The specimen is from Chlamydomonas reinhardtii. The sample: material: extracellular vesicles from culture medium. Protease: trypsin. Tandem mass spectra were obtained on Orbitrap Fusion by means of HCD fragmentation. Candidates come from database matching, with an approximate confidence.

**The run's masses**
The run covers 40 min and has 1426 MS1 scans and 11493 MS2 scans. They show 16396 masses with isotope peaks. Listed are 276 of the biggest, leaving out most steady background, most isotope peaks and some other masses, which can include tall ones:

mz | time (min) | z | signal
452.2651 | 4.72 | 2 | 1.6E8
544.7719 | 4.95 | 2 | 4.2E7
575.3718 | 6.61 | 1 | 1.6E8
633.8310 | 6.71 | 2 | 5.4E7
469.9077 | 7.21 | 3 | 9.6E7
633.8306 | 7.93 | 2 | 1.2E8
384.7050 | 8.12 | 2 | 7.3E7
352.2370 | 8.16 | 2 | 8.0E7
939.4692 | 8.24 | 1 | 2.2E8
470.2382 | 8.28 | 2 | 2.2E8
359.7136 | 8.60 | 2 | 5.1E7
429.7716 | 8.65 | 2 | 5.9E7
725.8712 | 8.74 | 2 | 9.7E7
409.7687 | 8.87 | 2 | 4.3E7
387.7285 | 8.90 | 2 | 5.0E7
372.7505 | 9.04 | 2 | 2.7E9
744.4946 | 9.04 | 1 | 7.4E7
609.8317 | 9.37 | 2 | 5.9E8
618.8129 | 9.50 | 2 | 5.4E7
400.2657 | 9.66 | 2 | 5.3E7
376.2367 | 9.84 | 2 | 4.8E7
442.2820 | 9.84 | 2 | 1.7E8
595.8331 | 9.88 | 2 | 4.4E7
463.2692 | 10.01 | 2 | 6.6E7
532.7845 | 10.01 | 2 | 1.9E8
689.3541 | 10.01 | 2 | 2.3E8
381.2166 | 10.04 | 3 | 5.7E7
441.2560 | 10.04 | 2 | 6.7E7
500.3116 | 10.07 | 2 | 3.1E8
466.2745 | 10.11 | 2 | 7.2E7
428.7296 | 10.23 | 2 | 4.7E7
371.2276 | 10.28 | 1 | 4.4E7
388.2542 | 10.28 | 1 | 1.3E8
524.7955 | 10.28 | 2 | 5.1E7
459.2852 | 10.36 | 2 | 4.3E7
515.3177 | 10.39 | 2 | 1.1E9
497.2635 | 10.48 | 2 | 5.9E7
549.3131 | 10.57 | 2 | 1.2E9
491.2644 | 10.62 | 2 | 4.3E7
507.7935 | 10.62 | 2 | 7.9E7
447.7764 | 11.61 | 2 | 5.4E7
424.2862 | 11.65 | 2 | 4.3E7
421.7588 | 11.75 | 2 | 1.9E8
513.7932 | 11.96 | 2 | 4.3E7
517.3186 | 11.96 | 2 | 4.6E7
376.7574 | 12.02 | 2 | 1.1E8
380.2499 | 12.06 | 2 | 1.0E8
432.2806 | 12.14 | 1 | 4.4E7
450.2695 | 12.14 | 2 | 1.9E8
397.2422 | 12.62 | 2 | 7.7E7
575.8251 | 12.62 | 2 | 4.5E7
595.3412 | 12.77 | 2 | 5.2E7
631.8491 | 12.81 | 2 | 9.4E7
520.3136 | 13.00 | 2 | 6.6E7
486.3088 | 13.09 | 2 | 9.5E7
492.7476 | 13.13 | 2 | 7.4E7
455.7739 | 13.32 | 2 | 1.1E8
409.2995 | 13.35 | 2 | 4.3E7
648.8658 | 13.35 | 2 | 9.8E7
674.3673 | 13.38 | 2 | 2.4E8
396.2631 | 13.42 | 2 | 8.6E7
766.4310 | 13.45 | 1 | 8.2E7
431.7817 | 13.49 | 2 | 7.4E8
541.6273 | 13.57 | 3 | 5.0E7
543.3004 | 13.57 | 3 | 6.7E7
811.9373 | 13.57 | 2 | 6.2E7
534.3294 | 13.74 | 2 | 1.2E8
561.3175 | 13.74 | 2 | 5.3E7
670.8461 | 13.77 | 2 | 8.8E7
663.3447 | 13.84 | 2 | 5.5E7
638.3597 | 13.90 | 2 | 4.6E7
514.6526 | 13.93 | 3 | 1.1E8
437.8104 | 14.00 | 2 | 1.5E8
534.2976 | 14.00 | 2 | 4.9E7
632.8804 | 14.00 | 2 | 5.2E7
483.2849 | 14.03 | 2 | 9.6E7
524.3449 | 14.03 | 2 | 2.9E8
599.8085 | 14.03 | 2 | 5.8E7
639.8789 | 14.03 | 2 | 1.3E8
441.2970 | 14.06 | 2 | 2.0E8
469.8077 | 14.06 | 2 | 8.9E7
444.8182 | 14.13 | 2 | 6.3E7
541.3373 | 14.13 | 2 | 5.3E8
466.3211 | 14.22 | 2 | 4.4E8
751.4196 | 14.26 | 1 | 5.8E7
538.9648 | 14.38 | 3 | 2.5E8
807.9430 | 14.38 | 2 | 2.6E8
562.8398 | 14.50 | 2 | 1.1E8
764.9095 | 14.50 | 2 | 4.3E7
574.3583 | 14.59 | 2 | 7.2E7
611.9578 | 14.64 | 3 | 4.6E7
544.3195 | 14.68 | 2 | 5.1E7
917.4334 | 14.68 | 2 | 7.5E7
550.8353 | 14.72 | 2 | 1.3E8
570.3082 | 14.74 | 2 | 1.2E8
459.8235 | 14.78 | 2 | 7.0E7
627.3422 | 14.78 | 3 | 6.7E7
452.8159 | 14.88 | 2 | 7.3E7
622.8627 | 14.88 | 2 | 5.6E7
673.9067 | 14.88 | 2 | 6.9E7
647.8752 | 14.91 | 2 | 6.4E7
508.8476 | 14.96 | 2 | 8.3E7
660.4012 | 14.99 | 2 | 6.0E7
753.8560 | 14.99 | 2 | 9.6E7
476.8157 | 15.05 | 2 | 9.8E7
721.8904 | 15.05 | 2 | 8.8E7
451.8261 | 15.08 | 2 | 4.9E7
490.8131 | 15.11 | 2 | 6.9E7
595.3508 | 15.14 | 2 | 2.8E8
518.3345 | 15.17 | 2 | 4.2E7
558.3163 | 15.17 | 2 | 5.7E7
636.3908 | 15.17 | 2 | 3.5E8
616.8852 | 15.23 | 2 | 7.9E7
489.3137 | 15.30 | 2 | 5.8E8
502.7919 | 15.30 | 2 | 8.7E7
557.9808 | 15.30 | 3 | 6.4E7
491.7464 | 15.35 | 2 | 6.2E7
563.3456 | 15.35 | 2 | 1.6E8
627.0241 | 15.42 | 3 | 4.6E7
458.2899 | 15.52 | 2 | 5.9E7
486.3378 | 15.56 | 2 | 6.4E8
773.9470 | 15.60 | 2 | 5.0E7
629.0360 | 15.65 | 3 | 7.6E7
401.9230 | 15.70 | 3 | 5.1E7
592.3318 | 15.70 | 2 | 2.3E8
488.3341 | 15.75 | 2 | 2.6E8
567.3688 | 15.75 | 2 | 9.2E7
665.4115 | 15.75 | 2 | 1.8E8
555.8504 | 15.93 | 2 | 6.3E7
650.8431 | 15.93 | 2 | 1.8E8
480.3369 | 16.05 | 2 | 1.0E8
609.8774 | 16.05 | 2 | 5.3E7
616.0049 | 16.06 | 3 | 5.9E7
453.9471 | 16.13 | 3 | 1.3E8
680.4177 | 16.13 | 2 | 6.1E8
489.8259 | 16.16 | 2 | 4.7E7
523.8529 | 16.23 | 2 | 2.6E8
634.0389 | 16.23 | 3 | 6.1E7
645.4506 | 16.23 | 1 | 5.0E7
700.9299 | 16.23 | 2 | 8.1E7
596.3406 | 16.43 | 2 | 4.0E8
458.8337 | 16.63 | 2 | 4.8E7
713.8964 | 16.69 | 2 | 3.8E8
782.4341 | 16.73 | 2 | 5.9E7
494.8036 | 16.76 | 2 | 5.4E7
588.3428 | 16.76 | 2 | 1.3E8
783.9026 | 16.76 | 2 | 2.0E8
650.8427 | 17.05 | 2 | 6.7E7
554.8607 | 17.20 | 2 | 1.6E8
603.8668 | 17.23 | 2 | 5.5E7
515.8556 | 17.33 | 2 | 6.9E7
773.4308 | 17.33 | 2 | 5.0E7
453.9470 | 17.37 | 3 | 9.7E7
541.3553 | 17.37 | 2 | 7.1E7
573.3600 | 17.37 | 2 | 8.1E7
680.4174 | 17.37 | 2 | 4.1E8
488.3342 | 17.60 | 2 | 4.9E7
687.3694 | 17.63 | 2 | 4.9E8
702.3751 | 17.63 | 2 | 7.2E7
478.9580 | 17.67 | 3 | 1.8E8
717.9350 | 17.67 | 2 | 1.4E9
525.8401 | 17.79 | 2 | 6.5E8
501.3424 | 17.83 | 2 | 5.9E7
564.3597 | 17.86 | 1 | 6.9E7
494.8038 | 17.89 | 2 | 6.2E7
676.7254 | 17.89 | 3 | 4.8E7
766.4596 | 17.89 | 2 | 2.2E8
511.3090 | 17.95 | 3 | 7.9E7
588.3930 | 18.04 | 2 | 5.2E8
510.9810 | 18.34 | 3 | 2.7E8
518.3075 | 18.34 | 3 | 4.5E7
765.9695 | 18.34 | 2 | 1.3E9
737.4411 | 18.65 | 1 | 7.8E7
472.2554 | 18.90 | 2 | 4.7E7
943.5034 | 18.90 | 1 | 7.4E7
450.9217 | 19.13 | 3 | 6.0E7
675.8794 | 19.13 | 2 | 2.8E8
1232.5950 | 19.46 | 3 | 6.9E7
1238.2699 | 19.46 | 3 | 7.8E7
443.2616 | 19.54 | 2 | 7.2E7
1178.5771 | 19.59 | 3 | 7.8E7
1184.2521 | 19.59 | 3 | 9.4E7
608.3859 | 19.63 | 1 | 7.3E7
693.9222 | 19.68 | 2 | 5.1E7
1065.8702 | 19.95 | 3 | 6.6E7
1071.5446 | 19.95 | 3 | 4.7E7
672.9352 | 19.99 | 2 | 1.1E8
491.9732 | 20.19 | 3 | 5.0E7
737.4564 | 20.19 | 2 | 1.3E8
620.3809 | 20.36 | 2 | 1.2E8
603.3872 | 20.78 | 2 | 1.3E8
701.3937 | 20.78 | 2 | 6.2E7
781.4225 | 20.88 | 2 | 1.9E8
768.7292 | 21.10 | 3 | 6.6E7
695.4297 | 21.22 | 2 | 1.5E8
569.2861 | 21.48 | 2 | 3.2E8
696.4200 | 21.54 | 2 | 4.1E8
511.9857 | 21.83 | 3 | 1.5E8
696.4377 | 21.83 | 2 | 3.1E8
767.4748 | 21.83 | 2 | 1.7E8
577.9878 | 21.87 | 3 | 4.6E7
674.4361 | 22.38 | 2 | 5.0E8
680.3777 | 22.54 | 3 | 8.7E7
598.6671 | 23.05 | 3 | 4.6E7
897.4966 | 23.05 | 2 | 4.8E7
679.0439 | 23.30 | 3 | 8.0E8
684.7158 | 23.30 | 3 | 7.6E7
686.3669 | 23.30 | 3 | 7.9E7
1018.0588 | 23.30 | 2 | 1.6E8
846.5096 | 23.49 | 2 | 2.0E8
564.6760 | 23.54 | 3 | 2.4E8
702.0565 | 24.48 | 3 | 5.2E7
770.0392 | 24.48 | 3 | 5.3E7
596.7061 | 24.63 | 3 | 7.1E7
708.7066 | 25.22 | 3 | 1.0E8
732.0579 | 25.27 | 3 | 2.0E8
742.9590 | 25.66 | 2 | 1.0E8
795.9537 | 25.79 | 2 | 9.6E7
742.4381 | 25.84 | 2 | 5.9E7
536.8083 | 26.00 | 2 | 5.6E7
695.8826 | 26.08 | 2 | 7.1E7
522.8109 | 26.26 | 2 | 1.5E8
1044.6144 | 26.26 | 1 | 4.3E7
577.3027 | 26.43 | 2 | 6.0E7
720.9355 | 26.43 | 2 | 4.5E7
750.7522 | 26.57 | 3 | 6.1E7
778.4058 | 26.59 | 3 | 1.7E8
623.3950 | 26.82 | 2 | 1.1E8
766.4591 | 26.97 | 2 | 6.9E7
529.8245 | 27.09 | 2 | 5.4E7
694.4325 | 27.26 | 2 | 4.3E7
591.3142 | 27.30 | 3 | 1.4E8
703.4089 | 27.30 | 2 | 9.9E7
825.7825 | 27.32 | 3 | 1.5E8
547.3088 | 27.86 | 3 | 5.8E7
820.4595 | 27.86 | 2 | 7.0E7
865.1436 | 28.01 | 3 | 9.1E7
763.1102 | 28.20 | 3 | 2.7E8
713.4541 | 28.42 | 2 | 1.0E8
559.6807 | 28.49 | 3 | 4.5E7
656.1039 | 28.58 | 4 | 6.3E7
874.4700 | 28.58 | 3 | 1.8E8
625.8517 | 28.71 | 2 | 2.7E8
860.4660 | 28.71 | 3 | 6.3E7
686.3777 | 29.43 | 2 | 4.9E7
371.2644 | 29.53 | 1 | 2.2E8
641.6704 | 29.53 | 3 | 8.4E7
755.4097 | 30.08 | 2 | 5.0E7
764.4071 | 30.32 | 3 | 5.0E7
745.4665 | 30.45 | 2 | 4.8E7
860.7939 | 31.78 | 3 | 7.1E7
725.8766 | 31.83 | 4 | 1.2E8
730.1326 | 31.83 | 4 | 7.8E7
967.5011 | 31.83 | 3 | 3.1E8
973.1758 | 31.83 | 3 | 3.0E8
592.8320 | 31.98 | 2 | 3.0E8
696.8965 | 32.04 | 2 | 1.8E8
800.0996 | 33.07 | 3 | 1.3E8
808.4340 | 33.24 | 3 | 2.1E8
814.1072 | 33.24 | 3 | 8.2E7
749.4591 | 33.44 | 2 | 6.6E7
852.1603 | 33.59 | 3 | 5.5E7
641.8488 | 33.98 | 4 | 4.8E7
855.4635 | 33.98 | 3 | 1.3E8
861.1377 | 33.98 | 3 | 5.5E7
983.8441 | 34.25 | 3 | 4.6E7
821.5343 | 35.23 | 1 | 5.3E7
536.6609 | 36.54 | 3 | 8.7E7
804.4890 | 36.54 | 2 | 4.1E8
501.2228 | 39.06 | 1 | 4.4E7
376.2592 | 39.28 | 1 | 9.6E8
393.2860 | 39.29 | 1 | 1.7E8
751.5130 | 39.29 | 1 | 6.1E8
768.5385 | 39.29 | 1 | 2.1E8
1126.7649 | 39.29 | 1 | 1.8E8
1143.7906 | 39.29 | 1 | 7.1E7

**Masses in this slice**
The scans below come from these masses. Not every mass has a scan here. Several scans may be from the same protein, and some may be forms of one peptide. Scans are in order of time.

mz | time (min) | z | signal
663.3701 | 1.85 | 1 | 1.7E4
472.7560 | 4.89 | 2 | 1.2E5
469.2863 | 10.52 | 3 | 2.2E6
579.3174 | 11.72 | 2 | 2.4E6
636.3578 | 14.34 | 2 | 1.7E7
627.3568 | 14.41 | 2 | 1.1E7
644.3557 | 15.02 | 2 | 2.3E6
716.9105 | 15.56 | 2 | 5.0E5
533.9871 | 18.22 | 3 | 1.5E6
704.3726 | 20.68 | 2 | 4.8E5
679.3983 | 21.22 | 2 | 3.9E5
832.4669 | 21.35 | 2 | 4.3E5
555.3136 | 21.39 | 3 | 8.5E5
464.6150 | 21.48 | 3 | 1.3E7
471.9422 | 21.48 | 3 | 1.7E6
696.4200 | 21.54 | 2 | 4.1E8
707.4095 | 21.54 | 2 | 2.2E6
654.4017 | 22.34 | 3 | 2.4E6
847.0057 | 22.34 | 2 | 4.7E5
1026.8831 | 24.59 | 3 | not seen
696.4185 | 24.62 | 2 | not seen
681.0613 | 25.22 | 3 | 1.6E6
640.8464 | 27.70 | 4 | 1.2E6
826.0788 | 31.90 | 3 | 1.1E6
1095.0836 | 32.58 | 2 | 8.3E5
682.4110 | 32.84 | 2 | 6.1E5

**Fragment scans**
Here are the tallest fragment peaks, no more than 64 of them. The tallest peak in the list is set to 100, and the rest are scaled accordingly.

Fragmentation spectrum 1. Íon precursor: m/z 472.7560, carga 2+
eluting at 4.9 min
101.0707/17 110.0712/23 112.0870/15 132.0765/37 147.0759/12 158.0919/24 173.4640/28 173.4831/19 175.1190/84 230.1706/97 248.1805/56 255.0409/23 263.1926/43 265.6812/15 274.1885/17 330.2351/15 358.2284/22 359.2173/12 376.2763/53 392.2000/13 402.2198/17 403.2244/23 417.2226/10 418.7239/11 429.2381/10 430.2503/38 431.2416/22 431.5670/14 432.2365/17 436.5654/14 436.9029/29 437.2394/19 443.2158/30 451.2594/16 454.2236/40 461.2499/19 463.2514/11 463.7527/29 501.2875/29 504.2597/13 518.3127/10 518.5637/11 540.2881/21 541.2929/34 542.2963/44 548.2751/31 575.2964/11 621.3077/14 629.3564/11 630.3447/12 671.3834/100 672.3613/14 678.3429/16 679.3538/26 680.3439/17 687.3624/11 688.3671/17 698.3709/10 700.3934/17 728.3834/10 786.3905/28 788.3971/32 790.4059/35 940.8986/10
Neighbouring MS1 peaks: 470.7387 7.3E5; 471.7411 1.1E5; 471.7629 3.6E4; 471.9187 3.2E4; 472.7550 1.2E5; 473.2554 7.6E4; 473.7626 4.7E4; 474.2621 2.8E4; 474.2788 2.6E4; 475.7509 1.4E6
Interpretation: unassigned

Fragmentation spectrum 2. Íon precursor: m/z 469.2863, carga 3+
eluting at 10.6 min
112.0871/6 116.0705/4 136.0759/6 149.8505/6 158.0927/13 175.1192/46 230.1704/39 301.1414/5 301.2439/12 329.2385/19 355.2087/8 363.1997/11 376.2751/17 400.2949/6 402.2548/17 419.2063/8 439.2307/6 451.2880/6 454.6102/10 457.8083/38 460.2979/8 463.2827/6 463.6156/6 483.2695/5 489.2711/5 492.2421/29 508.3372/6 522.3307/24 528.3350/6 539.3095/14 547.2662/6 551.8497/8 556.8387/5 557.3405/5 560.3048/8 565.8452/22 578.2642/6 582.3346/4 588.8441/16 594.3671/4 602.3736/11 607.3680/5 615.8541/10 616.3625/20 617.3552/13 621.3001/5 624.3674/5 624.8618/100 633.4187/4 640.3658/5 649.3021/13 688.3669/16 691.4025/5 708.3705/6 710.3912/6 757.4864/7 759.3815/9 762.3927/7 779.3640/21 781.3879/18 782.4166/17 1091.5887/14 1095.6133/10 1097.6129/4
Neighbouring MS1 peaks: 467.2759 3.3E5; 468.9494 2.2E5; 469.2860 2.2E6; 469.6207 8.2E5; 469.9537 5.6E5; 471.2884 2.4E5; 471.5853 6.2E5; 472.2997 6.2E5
Interpretation: (tmt)-VLK(tmt)DESTR (confident, 99%)
Fragment ions:
112.0871,imm R-17
158.0927,y1-17
175.1192,y1
230.1704,tag ion
301.2439,a1
329.2385,b1
363.1997,y3
400.2949,b3(2+)
457.8083,b4(2+)
463.2827,prec-18(3+)
463.6156,prec-17(3+)
492.2421,y4
522.3307,b5(2+)
539.3095,y7(2+)
556.8387,b6-18(2+)
557.3405,b6-18(2+)+i
565.8452,b6(2+)
607.3680,b7-18(2+)

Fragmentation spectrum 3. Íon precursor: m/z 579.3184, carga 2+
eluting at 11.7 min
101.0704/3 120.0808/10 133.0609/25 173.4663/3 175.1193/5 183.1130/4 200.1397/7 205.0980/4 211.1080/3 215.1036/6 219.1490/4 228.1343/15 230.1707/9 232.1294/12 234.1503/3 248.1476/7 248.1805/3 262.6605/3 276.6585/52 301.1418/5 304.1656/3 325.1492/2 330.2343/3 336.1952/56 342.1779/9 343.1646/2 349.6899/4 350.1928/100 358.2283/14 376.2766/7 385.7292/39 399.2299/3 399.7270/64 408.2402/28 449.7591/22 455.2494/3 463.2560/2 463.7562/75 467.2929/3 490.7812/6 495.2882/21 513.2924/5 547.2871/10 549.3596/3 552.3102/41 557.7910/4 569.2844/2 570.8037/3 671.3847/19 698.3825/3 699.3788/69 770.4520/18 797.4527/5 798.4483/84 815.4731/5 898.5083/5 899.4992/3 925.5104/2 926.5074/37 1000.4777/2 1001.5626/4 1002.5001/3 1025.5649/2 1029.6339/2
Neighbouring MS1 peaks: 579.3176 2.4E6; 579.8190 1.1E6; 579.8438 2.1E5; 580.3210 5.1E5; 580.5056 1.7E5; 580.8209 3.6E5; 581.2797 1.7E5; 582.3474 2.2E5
Interpretation: (tmt)-QHGFVQVN (confident, 99%)
Fragment ions:
101.0704,imm Q
120.0808,imm F
133.0609,y1
200.1397,int(VQ-28)
205.0980,int(GF)
215.1036,y2-17
228.1343,int(VQ)
230.1707,tag ion
232.1294,y2
304.1656,int(GFV)
330.2343,a1
342.1779,y3-18
343.1646,y3-17
350.1928,b4(2+)
358.2283,b1
399.7270,b5(2+)
463.7562,b6(2+)
467.2929,a2
495.2882,b2
513.2924,b7(2+)
552.3102,b3
570.8037,prec-17(2+)
671.3847,a4
699.3788,b4
770.4520,a5
798.4483,b5
898.5083,a6
926.5074,b6
1025.5649,b7

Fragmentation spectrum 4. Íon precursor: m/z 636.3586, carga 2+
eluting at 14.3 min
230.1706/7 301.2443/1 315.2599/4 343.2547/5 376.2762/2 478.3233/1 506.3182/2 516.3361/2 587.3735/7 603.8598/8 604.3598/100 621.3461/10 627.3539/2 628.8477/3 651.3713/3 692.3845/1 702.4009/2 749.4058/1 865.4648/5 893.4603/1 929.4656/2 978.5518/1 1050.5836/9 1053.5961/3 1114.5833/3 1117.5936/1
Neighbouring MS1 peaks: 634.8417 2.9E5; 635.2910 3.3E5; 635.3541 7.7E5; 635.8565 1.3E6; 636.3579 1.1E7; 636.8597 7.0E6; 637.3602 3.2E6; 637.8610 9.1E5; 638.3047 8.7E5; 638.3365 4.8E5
Interpretation: (tmt)-IYDAGM(ox)K(tmt) (confident, 99%)
Fragment ions:
230.1706,tag ion
315.2599,a1
343.2547,b1
376.2762,y1
478.3233,a2
506.3182,b2
516.3361,y3-64
587.3735,y4-64
604.3598,prec-64(2+)
621.3461,b3
627.3539,prec-18(2+)
651.3713,y4
692.3845,b4
702.4009,y5-64
749.4058,b5
865.4648,y6-64
929.4656,y6

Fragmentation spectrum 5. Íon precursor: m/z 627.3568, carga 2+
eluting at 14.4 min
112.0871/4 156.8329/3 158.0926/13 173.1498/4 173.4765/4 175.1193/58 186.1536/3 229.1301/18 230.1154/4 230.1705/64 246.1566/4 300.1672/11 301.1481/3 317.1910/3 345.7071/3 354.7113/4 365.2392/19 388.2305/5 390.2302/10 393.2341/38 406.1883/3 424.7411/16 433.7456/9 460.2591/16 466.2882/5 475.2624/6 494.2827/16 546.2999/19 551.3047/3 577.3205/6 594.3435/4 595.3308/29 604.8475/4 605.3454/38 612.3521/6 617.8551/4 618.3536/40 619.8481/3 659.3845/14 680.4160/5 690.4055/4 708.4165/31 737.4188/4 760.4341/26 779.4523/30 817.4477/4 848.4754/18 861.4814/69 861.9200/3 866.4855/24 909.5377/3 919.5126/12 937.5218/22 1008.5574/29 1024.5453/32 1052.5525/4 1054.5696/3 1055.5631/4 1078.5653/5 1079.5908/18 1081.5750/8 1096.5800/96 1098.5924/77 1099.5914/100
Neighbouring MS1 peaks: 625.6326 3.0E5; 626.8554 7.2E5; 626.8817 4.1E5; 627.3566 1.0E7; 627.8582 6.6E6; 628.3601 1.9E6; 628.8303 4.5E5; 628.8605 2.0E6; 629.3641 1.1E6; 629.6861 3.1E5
Interpretation: (tmt)-YTTIASAAAR (confident, 99%)
Fragment ions:
112.0871,imm R-17
158.0926,y1-17
175.1193,y1
229.1301,y2-17
230.1154,int(ASA)
230.1705,tag ion
246.1566,y2
300.1672,y3-17
317.1910,y3
365.2392,a1
388.2305,y4
393.2341,b1
466.2882,a2
475.2624,y5
494.2827,b2
546.2999,y6
577.3205,b3-18
595.3308,b3
618.3536,prec-18(2+)
659.3845,y7
680.4160,a4
690.4055,b4-18
708.4165,b4
760.4341,y8
779.4523,b5
848.4754,b6-18
861.4814,y9
866.4855,b6
919.5126,b7-18
937.5218,b7
1008.5574,b8
1079.5908,b9

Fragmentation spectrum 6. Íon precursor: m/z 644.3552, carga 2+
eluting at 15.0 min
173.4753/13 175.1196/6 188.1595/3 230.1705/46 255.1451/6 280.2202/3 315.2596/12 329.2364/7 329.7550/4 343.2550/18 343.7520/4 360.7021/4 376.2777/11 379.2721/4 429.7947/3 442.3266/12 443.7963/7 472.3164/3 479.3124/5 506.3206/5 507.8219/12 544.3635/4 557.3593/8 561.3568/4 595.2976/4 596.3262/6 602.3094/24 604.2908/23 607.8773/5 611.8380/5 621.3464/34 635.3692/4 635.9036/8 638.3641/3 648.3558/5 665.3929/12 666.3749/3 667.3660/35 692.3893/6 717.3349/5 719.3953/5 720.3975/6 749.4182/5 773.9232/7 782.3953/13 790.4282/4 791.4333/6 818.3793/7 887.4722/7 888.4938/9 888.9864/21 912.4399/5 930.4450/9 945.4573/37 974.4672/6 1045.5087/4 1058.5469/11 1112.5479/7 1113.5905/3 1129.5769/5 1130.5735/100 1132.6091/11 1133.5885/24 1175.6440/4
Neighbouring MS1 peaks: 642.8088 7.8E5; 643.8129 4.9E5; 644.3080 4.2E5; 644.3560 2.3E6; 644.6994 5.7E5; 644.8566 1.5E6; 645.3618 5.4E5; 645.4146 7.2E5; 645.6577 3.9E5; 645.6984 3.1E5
Relative to scan 4, this peptide measures about 15.99 Da heavier. Recurring here: scan 4's b1, b2, b3, b4 and y1. Shifted by that mass: scan 4's y4 to 667.3660, y6 to 945.4573.
Interpretation: (tmt)-IYDAGM(diox)K(tmt) (fairly confident, 90%)
Fragment ions:
230.1705,tag ion
315.2596,a1
343.2550,b1
376.2777,y1
506.3206,b2
596.3262,y3
621.3464,b3
667.3660,y4
692.3893,b4
782.3953,y5
912.4399,b6
945.4573,y6

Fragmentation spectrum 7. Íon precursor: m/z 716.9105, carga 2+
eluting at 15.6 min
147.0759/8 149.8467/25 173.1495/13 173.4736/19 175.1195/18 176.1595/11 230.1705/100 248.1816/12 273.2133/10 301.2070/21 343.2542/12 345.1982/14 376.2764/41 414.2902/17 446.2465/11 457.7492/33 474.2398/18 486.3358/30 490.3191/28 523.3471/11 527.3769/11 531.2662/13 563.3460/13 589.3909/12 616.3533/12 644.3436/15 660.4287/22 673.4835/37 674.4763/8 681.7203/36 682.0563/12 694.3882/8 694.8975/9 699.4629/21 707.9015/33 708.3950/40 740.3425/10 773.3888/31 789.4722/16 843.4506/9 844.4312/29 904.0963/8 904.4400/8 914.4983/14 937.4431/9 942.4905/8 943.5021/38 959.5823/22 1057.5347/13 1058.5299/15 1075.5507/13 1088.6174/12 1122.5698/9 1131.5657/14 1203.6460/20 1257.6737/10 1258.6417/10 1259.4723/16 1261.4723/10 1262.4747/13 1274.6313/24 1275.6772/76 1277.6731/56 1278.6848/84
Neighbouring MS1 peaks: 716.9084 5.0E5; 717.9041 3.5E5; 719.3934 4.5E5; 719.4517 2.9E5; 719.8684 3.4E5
Interpretation: (tmt)-DEAVAEVNK(tmt) (tentative, 45%); (tmt)-DEAVEAVNK(tmt) (doubtful, 10%)
Fragment ions for the first candidate:
230.1705,tag ion
345.1982,b1
376.2764,y1
446.2465,a2
474.2398,b2
490.3191,y2
589.3909,y3
616.3533,a4
644.3436,b4
707.9015,prec-18(2+)
708.3950,prec-17(2+)
789.4722,y5
844.4312,b6
943.5021,b7
959.5823,y7
1057.5347,b8
1058.5299,b8+i
1088.6174,y8

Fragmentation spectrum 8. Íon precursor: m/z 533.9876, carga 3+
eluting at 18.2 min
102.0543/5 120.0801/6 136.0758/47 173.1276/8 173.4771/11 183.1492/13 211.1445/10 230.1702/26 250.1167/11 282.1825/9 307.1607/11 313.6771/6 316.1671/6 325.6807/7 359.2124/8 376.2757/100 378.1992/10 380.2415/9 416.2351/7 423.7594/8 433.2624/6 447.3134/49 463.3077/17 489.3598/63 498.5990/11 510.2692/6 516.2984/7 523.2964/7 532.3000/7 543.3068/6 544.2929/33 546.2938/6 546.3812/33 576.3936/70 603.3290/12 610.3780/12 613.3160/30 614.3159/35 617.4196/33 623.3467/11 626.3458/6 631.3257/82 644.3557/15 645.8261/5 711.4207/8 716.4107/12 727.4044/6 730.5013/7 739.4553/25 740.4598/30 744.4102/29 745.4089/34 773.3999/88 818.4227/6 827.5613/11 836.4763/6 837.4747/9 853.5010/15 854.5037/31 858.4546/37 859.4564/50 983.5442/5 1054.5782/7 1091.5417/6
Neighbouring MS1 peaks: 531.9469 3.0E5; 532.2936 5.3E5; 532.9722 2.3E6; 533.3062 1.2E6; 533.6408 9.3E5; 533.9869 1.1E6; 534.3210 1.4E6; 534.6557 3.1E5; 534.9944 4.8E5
Interpretation: (tmt)-AGAGGTEPLAVAK(tmt) (confident, 99%)
Fragment ions:
102.0543,imm E
230.1702,tag ion
282.1825,int(PLA)
376.2757,y1
447.3134,y2
543.3068,b5
546.3812,y3
617.4196,y4
626.3458,b6-18
644.3557,b6
730.5013,y5
745.4089,a7
773.3999,b7
827.5613,y6
983.5442,b9
1054.5782,b10
Looks chimeric with: (tmt)-EGQSINYSLK(tmt) (3+), giving b2 416.2351, y2 489.3598, b3 544.2929, y3 576.3936, b4 631.3257, y4 739.4553, b5 744.4102, y5 853.5010, b6 858.4546

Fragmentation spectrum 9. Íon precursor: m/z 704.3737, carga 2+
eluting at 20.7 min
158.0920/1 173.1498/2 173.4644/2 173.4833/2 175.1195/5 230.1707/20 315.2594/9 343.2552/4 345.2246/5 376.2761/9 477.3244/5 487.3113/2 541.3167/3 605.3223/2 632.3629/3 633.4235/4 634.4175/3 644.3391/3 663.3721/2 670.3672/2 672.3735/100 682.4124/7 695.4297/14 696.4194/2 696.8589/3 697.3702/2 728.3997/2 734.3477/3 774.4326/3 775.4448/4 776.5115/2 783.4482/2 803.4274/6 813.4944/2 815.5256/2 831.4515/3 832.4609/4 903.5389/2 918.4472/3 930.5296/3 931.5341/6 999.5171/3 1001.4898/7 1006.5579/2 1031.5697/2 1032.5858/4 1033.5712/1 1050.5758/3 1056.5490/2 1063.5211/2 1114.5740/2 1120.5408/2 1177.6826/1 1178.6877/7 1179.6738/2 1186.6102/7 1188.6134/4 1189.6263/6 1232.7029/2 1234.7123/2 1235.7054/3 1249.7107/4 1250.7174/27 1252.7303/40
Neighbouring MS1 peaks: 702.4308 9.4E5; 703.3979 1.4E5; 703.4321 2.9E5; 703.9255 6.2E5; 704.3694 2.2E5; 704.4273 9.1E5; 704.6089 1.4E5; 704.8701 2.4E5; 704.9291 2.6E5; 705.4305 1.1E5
Interpretation: (tmt)-IM(ox)DELSEGLR (fairly confident, 90%)
Fragment ions:
158.0920,y1-17
175.1195,y1
230.1707,tag ion
315.2594,a1
343.2552,b1
345.2246,y3
541.3167,b3-64
605.3223,b3
670.3672,b4-64
672.3735,prec-64(2+)
783.4482,b5-64
803.4274,y7
918.4472,y8
999.5171,b7-64
1001.4898,y9-64
1056.5490,b8-64
1063.5211,b7
1120.5408,b8

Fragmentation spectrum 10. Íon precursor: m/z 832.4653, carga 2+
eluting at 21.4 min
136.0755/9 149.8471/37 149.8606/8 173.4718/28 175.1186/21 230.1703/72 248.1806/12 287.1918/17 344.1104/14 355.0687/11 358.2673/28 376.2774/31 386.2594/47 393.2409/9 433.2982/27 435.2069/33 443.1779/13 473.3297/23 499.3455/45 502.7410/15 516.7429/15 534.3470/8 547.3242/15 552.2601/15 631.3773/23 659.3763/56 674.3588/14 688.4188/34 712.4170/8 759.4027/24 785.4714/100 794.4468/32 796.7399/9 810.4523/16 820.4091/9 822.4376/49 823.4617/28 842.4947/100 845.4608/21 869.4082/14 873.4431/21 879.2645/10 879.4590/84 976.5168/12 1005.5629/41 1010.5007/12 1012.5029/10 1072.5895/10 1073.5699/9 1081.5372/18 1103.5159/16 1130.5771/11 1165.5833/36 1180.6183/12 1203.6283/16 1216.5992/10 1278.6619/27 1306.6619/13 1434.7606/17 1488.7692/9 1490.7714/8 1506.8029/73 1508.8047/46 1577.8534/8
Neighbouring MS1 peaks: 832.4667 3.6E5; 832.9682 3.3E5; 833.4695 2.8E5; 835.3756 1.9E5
Interpretation: (tmt)-GVLC(cam)YGPPGTGK(tmt) (confident, 99%)
Fragment ions:
136.0755,imm Y
230.1703,tag ion
287.1918,b1
358.2673,a2
376.2774,y1
386.2594,b2
393.2409,y6(2+)
433.2982,y2
499.3455,b3
534.3470,y3
631.3773,a4
659.3763,b4
688.4188,y5
785.4714,y6
794.4468,a5
822.4376,b5
823.4617,prec-18(2+)
842.4947,y7
879.4590,b6
976.5168,b7
1005.5629,y8
1073.5699,b8
1130.5771,b9
1165.5833,y9
1278.6619,y10

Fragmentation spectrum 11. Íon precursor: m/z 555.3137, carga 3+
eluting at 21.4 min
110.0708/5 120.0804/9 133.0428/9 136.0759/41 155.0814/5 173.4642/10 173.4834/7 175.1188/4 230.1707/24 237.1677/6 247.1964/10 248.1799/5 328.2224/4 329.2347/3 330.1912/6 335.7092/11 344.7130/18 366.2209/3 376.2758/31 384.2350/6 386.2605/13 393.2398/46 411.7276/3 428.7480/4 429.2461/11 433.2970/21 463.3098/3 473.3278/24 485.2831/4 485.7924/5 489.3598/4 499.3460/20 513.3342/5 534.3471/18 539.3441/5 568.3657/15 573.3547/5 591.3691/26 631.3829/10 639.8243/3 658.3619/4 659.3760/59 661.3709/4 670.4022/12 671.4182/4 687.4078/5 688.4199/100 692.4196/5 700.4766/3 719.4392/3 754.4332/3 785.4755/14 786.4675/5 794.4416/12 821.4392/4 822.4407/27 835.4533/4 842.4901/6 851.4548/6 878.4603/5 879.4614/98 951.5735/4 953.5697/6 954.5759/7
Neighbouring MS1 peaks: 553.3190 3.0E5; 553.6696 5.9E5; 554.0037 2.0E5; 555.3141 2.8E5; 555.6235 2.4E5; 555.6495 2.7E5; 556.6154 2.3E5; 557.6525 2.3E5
Same neutral mass as scan 10, at another charge and at about the same time. The peaks in common include scan 10's b6, y1, y2, y3, y5, y6, y6(2+) and y7.
Interpretation: (tmt)-GVLC(cam)YGPPGTGK(tmt) (confident, 99%)
Fragment ions:
133.0428,imm C(cam)
136.0759,imm Y
155.0814,int(GP)
230.1707,tag ion
335.7092,y5-18(2+)
344.7130,y5(2+)
376.2758,y1
384.2350,y6-18(2+)
386.2605,b2
393.2398,y6(2+)
433.2970,y2
499.3460,b3
534.3471,y3
573.3547,y4-18
591.3691,y4
631.3829,a4
659.3760,b4
670.4022,y5-18
688.4199,y5
785.4755,y6
794.4416,a5
822.4407,b5
842.4901,y7
879.4614,b6

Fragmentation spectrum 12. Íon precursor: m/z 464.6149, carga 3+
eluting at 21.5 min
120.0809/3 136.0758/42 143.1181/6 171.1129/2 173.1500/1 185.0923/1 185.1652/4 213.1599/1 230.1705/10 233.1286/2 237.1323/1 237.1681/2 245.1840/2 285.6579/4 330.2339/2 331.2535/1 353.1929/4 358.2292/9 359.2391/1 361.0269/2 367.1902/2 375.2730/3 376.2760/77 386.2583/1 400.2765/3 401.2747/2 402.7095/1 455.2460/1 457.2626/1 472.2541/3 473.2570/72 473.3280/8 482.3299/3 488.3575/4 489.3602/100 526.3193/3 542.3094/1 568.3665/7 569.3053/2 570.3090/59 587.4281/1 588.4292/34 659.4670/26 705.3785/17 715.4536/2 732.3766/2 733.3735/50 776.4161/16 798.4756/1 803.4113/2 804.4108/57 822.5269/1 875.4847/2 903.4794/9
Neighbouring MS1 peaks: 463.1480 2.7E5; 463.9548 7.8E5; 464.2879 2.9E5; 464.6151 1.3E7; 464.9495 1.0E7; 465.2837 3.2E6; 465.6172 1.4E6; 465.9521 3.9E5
Interpretation: (tmt)-QDPYAVLK(tmt) (confident, 99%)
Fragment ions:
136.0758,imm Y
143.1181,int(AV-28)
171.1129,int(AV)
185.1652,int(VL-28)
213.1599,int(VL)
230.1705,tag ion
245.1840,y2(2+)
330.2339,y4(2+)
358.2292,b1
376.2760,y1
455.2460,b2-18
473.2570,b2
489.3602,y2
542.3094,a3
570.3090,b3
588.4292,y3
659.4670,y4
705.3785,a4
733.3735,b4
776.4161,a5
804.4108,b5
822.5269,y5
875.4847,a6
903.4794,b6

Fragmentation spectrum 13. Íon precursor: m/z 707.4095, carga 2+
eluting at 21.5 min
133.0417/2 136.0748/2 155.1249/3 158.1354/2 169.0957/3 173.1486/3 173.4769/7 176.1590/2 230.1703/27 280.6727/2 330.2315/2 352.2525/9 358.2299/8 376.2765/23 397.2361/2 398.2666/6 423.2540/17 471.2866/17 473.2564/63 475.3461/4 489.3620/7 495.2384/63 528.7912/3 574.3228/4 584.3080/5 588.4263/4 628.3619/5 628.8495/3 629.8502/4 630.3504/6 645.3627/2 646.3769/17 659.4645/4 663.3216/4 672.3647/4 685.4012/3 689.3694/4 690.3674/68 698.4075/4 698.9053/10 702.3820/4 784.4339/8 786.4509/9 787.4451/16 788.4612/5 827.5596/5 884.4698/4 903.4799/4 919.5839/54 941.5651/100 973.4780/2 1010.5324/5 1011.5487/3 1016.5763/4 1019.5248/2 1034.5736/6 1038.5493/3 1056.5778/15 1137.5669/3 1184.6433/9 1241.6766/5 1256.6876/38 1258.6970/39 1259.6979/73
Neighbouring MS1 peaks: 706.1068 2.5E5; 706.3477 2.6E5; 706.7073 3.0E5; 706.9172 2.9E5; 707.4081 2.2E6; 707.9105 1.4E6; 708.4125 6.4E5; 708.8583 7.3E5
Relative to scan 12, the neutral mass is about 21.98 Da heavier. The peaks in common include scan 12's b1, y1, y2, y3, y4 and y4(2+). Moved by the same mass: scan 12's b2 to 495.2384.
Interpretation: (tmt)-QDPYAVLK(tmt) plus a sodium ion in place of a proton (+21.982 Da), site not determined (fairly confident, 90%)
Fragment ions:
136.0748,imm Y
230.1703,tag ion
330.2315,y4(2+)
358.2299,b1
376.2765,y1
489.3620,y2
495.2384,b2
528.7912,y7(2+)
588.4263,y3
659.4645,y4
698.4075,prec-18(2+)
698.9053,prec-17(2+)
919.5839,y6
1038.5493,b7
1056.5778,y7

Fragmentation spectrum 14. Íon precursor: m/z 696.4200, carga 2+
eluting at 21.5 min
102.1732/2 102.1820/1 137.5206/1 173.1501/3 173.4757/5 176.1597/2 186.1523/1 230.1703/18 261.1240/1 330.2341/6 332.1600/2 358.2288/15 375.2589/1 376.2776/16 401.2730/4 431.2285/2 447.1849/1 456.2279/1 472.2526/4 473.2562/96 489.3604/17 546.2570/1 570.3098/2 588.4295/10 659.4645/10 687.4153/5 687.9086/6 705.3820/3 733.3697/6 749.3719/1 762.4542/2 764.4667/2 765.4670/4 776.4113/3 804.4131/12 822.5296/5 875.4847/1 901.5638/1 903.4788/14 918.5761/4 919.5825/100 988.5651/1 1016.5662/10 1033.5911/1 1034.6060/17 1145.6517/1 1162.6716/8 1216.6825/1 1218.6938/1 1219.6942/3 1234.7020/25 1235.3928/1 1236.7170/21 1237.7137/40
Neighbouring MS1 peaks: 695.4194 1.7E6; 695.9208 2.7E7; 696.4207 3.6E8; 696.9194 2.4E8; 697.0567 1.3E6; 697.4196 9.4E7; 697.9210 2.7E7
The same neutral mass as scan 12, at another charge and at about the same time. Recurring here: that scan's b5, b6, y1, y2, y3, y4, y4(2+) and y5.
Interpretation: (tmt)-QDPYAVLK(tmt) (confident, 99%)
Fragment ions:
230.1703,tag ion
261.1240,int(PY)
330.2341,y4(2+)
332.1600,int(PYA)
358.2288,b1
376.2776,y1
431.2285,int(PYAV)
447.1849,int(DPYA)
456.2279,b2-17
473.2562,b2
489.3604,y2
570.3098,b3
588.4295,y3
659.4645,y4
687.4153,prec-18(2+)
687.9086,prec-17(2+)
705.3820,a4
733.3697,b4
776.4113,a5
804.4131,b5
822.5296,y5
875.4847,a6
903.4788,b6
919.5825,y6
988.5651,a7
1016.5662,b7
1034.6060,y7

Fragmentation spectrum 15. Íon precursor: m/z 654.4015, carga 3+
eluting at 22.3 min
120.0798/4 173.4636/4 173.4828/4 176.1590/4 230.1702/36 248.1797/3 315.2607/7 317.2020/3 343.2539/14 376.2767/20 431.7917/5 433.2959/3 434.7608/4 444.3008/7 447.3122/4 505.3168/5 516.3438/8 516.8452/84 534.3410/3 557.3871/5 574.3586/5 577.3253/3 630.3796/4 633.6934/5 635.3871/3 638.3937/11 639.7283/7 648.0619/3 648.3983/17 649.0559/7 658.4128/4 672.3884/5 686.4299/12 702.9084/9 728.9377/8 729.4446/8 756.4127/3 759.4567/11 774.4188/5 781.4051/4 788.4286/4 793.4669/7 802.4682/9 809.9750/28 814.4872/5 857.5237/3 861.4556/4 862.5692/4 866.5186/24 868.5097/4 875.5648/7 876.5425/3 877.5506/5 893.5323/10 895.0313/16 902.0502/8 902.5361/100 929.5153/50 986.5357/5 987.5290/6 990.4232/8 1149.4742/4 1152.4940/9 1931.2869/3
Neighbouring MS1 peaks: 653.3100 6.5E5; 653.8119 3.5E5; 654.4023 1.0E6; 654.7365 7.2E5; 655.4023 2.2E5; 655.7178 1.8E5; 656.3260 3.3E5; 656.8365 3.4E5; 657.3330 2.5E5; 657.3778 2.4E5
Interpretation: (tmt)-LTLEQDGLK(tmt)EK(tmt) (confident, 99%)
Fragment ions:
230.1702,tag ion
315.2607,a1
343.2539,b1
376.2767,y1
431.7917,y3(2+)
444.3008,b2
505.3168,y2
516.8452,y5(2+)
557.3871,b3
574.3586,y6(2+)
638.3937,y7(2+)
648.3983,prec-18(3+)
686.4299,b4
702.9084,y8(2+)
728.9377,b9(2+)
729.4446,b9(2+)+i
759.4567,y9(2+)
793.4669,b10(2+)
809.9750,y10(2+)
814.4872,b5
862.5692,y3
929.5153,b6
986.5357,b7

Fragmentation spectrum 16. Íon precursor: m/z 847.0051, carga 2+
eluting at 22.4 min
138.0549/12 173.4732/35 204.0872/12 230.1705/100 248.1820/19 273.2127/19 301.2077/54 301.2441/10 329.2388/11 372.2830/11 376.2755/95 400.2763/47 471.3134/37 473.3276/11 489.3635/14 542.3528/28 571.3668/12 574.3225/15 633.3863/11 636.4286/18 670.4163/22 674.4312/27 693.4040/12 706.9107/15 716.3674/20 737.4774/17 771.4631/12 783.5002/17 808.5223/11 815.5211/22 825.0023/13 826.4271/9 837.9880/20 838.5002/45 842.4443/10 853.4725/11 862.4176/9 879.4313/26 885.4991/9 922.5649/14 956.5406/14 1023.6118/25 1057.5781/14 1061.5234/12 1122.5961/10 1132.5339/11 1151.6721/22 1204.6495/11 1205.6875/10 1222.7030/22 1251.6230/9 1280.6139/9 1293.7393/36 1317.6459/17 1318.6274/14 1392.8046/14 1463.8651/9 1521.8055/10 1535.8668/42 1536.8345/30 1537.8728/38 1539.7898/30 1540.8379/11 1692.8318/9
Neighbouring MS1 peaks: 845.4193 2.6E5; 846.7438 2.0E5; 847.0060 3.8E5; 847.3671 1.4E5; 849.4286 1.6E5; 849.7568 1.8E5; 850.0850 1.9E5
Interpretation: (tmt)-AVAAQTNATFLK(tmt) (confident, 99%)
Fragment ions:
230.1705,tag ion
273.2127,a1
301.2077,b1
372.2830,a2
376.2755,y1
400.2763,b2
471.3134,b3
489.3635,y2
542.3528,b4
636.4286,y3
670.4163,b5
737.4774,y4
771.4631,b6
808.5223,y5
837.9880,prec-18(2+)
838.5002,prec-17(2+)
885.4991,b7
922.5649,y6
956.5406,b8
1023.6118,y7
1057.5781,b9
1151.6721,y8
1204.6495,b10
1205.6875,y9-17
1222.7030,y9
1293.7393,y10
1392.8046,y11

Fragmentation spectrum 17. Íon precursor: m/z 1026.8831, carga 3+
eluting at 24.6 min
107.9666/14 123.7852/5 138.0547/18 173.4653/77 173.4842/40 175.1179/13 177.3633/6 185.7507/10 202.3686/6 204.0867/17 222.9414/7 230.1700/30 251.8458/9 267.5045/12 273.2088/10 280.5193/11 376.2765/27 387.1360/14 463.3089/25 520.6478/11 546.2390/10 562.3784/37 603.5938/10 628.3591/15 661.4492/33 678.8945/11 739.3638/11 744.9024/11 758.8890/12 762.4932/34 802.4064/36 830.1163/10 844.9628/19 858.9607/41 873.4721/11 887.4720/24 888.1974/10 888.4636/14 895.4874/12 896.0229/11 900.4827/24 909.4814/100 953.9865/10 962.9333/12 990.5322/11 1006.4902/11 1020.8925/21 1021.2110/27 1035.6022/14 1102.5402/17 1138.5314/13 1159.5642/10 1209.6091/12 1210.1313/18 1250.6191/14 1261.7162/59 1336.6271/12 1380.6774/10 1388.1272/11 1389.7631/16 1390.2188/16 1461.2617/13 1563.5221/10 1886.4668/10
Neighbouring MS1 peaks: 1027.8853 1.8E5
Interpretation: (tmt)-AQGGK(tmt)PEETC(cam)SLTPEC(cam)LTVVSK(tmt) (confident, 99%)
Fragment ions:
230.1700,tag ion
273.2088,a1
376.2765,y1
387.1360,int(PEC(cam))
463.3089,y2
562.3784,y3
628.3591,b8(2+)
661.4492,y4
758.8890,b10(2+)
762.4932,y5
802.4064,b11(2+)
858.9607,b12(2+)
900.4827,b13-18(2+)
909.4814,b13(2+)
1020.8925,prec-18(3+)
1021.2110,prec-17(3+)
1035.6022,y7
1102.5402,b16(2+)
1209.6091,b18(2+)
1250.6191,b19-17(2+)
1261.7162,y9

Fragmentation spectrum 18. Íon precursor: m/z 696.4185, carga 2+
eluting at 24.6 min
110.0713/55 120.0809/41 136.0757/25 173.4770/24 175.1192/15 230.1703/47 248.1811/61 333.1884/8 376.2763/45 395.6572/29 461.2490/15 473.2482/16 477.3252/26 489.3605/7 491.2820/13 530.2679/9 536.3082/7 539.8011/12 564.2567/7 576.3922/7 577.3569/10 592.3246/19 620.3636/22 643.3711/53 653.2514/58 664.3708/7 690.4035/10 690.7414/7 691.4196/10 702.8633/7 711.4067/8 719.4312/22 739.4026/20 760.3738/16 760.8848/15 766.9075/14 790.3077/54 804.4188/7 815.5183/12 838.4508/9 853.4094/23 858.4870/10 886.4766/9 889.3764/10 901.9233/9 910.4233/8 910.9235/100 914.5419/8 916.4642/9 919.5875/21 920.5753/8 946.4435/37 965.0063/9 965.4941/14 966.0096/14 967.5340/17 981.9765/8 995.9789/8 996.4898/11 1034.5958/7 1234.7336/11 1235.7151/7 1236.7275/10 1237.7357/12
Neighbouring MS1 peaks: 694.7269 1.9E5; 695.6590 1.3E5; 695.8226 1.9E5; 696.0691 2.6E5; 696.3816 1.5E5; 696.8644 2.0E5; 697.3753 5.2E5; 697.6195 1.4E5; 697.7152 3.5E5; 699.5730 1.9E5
Same neutral mass as scan 12, at another charge, but 3 min later. Recurring here: scan 12's b2, b5, y1 and y2.
Interpretation: (tmt)-QDPYAVLK(tmt) (fairly confident, 90%)
Fragment ions:
136.0757,imm Y
230.1703,tag ion
376.2763,y1
473.2482,b2
489.3605,y2
804.4188,b5
919.5875,y6
1034.5958,y7

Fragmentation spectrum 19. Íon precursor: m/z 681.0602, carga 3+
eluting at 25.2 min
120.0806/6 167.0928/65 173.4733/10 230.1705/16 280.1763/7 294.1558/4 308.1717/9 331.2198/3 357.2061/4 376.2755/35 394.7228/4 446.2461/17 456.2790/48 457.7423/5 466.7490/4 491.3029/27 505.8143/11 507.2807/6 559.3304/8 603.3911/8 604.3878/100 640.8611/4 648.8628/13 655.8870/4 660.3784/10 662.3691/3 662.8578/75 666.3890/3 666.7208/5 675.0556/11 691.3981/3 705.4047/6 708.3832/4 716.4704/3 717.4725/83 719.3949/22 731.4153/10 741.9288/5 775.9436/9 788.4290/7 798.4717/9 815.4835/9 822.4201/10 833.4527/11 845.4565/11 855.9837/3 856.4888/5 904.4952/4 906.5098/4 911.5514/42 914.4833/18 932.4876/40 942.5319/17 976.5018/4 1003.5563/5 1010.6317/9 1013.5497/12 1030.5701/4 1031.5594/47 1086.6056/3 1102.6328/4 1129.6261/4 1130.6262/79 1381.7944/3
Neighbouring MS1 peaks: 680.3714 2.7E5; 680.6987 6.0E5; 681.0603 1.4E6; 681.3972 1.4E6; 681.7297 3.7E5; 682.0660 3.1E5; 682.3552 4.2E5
Interpretation: (tmt)-TDITAGGSVVH(cam)IIDK(tmt) (fairly confident, 90%)
Fragment ions:
230.1705,tag ion
280.1763,int(H(cam)I-28)
294.1558,int(VH(cam))
308.1717,int(H(cam)I)
331.2198,b1
376.2755,y1
446.2461,b2
456.2790,y5(2+)
491.3029,y2
505.8143,y6(2+)
559.3304,b3
604.3878,y3
655.8870,y10(2+)
660.3784,b4
662.8578,b11(2+)
675.0556,prec-18(3+)
691.3981,y11(2+)
717.4725,y4
719.3949,b12(2+)
731.4153,b5
741.9288,y12(2+)
775.9436,b13(2+)
788.4290,b6
798.4717,y13(2+)
833.4527,b14(2+)
845.4565,b7
855.9837,y14(2+)
856.4888,y14(2+)+i
904.4952,a8
911.5514,y5
914.4833,b8-18
932.4876,b8
1013.5497,b9-18
1031.5594,b9
1102.6328,a10
1130.6262,b10
1381.7944,y11

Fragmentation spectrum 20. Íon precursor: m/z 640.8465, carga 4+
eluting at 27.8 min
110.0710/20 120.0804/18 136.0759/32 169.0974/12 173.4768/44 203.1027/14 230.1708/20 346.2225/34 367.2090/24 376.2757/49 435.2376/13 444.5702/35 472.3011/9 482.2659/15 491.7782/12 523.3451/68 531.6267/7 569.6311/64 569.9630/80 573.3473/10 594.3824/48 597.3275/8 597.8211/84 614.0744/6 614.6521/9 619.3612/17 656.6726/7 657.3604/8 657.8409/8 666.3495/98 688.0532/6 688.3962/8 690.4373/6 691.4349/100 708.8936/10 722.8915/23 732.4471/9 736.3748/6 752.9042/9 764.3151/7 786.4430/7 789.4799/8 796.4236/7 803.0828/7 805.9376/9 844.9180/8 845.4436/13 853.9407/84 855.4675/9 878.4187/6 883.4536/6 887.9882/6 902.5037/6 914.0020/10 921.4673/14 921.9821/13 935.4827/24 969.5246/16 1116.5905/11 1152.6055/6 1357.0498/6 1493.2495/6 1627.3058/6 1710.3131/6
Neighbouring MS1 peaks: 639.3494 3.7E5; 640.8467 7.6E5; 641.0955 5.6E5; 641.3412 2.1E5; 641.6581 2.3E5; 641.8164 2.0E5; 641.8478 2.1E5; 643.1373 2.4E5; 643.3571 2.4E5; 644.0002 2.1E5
Interpretation: (tmt)-GPLAEREPDHIFDYPAFK(tmt) (confident, 99%)
Fragment ions:
110.0710,imm H
120.0804,imm F
136.0759,imm Y
169.0974,int(PA)
230.1708,tag ion
346.2225,y4(2+)
376.2757,y1
444.5702,b10(3+)
482.2659,b11(3+)
491.7782,b7(2+)
523.3451,y2
569.6311,b13(3+)
569.9630,y12(3+)
594.3824,y3
597.8211,b9(2+)
657.8409,b10-17(2+)
666.3495,b10(2+)
691.4349,y4
722.8915,b11(2+)
796.4236,b12(2+)
853.9407,b13(2+)
935.4827,b14(2+)
969.5246,y6
1116.5905,y7

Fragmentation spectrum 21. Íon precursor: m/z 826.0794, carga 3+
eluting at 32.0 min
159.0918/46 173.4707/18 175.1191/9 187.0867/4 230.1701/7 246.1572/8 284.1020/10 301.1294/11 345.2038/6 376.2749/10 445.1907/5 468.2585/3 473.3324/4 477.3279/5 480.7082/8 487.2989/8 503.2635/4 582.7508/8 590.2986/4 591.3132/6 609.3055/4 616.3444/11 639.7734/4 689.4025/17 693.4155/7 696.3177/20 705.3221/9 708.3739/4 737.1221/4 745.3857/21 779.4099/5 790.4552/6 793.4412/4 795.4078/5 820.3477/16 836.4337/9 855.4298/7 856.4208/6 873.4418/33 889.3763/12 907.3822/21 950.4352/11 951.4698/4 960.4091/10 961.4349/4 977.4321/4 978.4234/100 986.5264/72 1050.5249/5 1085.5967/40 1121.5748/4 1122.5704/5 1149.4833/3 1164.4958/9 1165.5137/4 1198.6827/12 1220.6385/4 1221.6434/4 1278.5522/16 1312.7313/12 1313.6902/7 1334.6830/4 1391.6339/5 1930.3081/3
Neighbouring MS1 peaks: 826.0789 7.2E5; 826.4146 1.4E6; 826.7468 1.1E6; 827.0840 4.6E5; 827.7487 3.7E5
Interpretation: (tmt)-DASSDDSAWNLVLQEEQIAR (confident, 99%)
Fragment ions:
159.0918,imm W
175.1191,y1
230.1701,tag ion
246.1572,y2
301.1294,int(WN)
345.2038,b1
487.2989,y4
503.2635,b3
590.2986,b4
616.3444,y5
705.3221,b5
745.3857,y6
820.3477,b6
855.4298,y7-18
856.4208,y7-17
873.4418,y7
889.3763,b7-18
907.3822,b7
960.4091,b8-18
978.4234,b8
986.5264,y8
1085.5967,y9
1164.4958,b9
1198.6827,y10
1278.5522,b10
1312.7313,y11
1391.6339,b11

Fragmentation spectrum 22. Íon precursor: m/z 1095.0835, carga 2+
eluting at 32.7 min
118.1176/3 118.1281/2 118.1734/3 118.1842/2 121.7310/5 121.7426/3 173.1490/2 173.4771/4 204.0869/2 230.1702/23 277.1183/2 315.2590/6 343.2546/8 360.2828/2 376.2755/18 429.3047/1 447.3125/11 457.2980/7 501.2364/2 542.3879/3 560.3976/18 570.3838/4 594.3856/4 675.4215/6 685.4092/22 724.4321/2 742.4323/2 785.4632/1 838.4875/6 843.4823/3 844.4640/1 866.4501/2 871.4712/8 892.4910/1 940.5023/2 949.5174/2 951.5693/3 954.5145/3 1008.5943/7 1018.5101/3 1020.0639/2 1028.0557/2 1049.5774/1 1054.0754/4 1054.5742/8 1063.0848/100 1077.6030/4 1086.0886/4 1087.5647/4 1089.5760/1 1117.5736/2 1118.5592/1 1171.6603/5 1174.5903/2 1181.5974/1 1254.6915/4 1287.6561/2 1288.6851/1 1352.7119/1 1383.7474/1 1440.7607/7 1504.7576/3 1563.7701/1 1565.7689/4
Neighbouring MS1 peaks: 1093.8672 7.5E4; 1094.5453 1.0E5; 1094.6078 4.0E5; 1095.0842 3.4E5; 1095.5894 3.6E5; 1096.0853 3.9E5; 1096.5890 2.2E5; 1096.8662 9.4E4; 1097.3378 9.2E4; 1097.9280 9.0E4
Interpretation: (tmt)-INLDGEM(ox)YGLYDLAK(tmt) (confident, 99%)
Fragment ions:
230.1702,tag ion
315.2590,a1
343.2546,b1
376.2755,y1
429.3047,a2
447.3125,y2
457.2980,b2
542.3879,a3
560.3976,y3
570.3838,b3
675.4215,y4
685.4092,b4
742.4323,b5
838.4875,y5
843.4823,a6
871.4712,b6
951.5693,y6
954.5145,b7-64
1008.5943,y7
1018.5101,b7
1063.0848,prec-64(2+)
1086.0886,prec-18(2+)
1117.5736,b8-64
1171.6603,y8
1174.5903,b9-64
1254.6915,y9-64
1440.7607,y11-64
1504.7576,y11
1565.7689,b12-64

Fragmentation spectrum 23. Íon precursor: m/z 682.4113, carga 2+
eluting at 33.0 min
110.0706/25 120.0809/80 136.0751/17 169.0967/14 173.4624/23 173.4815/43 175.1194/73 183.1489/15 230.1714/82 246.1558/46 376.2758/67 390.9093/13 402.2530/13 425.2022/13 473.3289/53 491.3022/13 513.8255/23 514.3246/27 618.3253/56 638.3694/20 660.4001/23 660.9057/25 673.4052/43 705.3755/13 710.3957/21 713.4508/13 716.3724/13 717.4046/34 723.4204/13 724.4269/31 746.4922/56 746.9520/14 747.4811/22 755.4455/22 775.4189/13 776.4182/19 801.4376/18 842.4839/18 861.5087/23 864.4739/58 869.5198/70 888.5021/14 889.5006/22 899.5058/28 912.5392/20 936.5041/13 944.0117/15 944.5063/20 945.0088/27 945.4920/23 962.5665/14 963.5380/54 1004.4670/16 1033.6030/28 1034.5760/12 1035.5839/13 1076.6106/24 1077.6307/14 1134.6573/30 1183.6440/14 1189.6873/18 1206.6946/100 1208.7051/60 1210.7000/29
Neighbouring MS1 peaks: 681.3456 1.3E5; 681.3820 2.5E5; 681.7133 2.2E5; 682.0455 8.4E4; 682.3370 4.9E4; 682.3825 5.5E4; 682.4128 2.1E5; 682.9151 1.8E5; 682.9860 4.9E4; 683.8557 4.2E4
Interpretation: (tmt)-TATDVFVLLR (confident, 99%)
Fragment ions:
120.0809,imm F
175.1194,y1
230.1714,tag ion
402.2530,b2
618.3253,b4
673.4052,prec-18(2+)
717.4046,b5
746.4922,y6
861.5087,y7
864.4739,b6
962.5665,y8
963.5380,b7
1033.6030,y9
1076.6106,b8
1189.6873,b9

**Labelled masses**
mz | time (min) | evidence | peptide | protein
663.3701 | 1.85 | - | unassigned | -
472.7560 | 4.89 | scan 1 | unassigned | -
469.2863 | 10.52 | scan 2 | (tmt)-VLK(tmt)DESTR | AAA+ ATPase domain-containing protein (A8IIP7)
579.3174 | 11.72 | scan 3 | (tmt)-QHGFVQVN | C2 domain-containing protein (A0A2K3E2Y6)
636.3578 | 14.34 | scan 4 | (tmt)-IYDAGM(ox)K(tmt) | Uncharacterized protein (A8IZK3)
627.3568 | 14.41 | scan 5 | (tmt)-YTTIASAAAR | FAS1 domain-containing protein (A8JDR9)
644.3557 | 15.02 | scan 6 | (tmt)-IYDAGM(diox)K(tmt) | Uncharacterized protein (A8IZK3)
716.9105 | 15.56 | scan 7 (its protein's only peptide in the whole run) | (tmt)-DEAVAEVNK(tmt) (only a guess) | Uncharacterized protein (A0A2K3E057), if the peptide is right (rests on one peptide)
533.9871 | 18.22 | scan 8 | (tmt)-AGAGGTEPLAVAK(tmt) | Tyrosine specific protein phosphatases domain-containing protein (A0A2K3DJD8)
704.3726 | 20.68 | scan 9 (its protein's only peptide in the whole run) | (tmt)-IM(ox)DELSEGLR | alanine--glyoxylate transaminase (A8JFJ2) (rests on one peptide)
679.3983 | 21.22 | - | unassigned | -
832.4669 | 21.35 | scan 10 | (tmt)-GVLC(cam)YGPPGTGK(tmt) | AAA+ ATPase domain-containing protein (A8IIP7)
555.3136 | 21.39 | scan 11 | (tmt)-GVLC(cam)YGPPGTGK(tmt) | AAA+ ATPase domain-containing protein (A8IIP7)
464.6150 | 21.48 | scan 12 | (tmt)-QDPYAVLK(tmt) | C2 domain-containing protein (A0A2K3E2Y6)
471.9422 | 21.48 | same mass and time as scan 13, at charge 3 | (tmt)-QDPYAVLK(tmt) + a sodium ion in place of a proton (+21.982 Da) (site open) | C2 domain-containing protein (A0A2K3E2Y6)
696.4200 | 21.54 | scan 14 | (tmt)-QDPYAVLK(tmt) | C2 domain-containing protein (A0A2K3E2Y6)
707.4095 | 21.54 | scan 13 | (tmt)-QDPYAVLK(tmt), carrying a sodium ion in place of a proton (+21.982 Da) at an undetermined site | C2 domain-containing protein (A0A2K3E2Y6)
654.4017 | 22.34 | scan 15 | (tmt)-LTLEQDGLK(tmt)EK(tmt) | AAA+ ATPase domain-containing protein (A8IIP7)
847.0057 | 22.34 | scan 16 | (tmt)-AVAAQTNATFLK(tmt) | AAA+ ATPase domain-containing protein (A8IIP7)
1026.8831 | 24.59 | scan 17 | (tmt)-AQGGK(tmt)PEETC(cam)SLTPEC(cam)LTVVSK(tmt) | Tyrosine specific protein phosphatases domain-containing protein (A0A2K3DJD8)
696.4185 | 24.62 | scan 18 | (tmt)-QDPYAVLK(tmt) | C2 domain-containing protein (A0A2K3E2Y6)
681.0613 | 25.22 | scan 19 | (tmt)-TDITAGGSVVH(cam)IIDK(tmt) | FAS1 domain-containing protein (A8JDR9)
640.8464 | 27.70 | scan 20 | (tmt)-GPLAEREPDHIFDYPAFK(tmt) | Uncharacterized protein (A8IZK3)
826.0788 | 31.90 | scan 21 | (tmt)-DASSDDSAWNLVLQEEQIAR | Peptidase M11 gametolysin domain-containing protein (A8J363)
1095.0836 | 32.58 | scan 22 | (tmt)-INLDGEM(ox)YGLYDLAK(tmt) | Peptidase M11 gametolysin domain-containing protein (A8J363)
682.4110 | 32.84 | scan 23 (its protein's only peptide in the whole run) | (tmt)-TATDVFVLLR | Fungal lipase-type domain-containing protein (A0A2K3D8M6) (rests on one peptide)

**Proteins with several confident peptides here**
- Scans 2, 10, 11, 15 and 16: 4 peptides of AAA+ ATPase domain-containing protein (CHLRE_10g439150v5, A8IIP7). These scans cover residues 42-60, 211-222 and 228-239 of its 428 residues.
- Scans 3, 12, 13, 14 and 18: 2 peptides of C2 domain-containing protein (CHLRE_02g110350v5, A0A2K3E2Y6). These scans cover residues 27-34 and 112-119 of its 278 residues.
- Scans 4, 6 and 20: 2 peptides of Uncharacterized protein (CHLRE_09g388200v5, A8IZK3). These scans cover residues 33-39 and 204-221 of its 230 residues.
- Scans 5 and 19: 2 peptides of FAS1 domain-containing protein (CHLRE_12g492600v5, A8JDR9). These scans cover residues 151-165 and 171-180 of its 521 residues.
- Scans 8 and 17: 2 peptides of Tyrosine specific protein phosphatases domain-containing protein (CHLRE_07g325724v5, A0A2K3DJD8). These scans cover residues 539-560 and 605-617 of its 863 residues.
- Scans 21 and 22: 2 peptides of Peptidase M11 gametolysin domain-containing protein (CHLRE_03g144564v5, A8J363). These scans cover residues 79-98 and 333-347 of its 756 residues.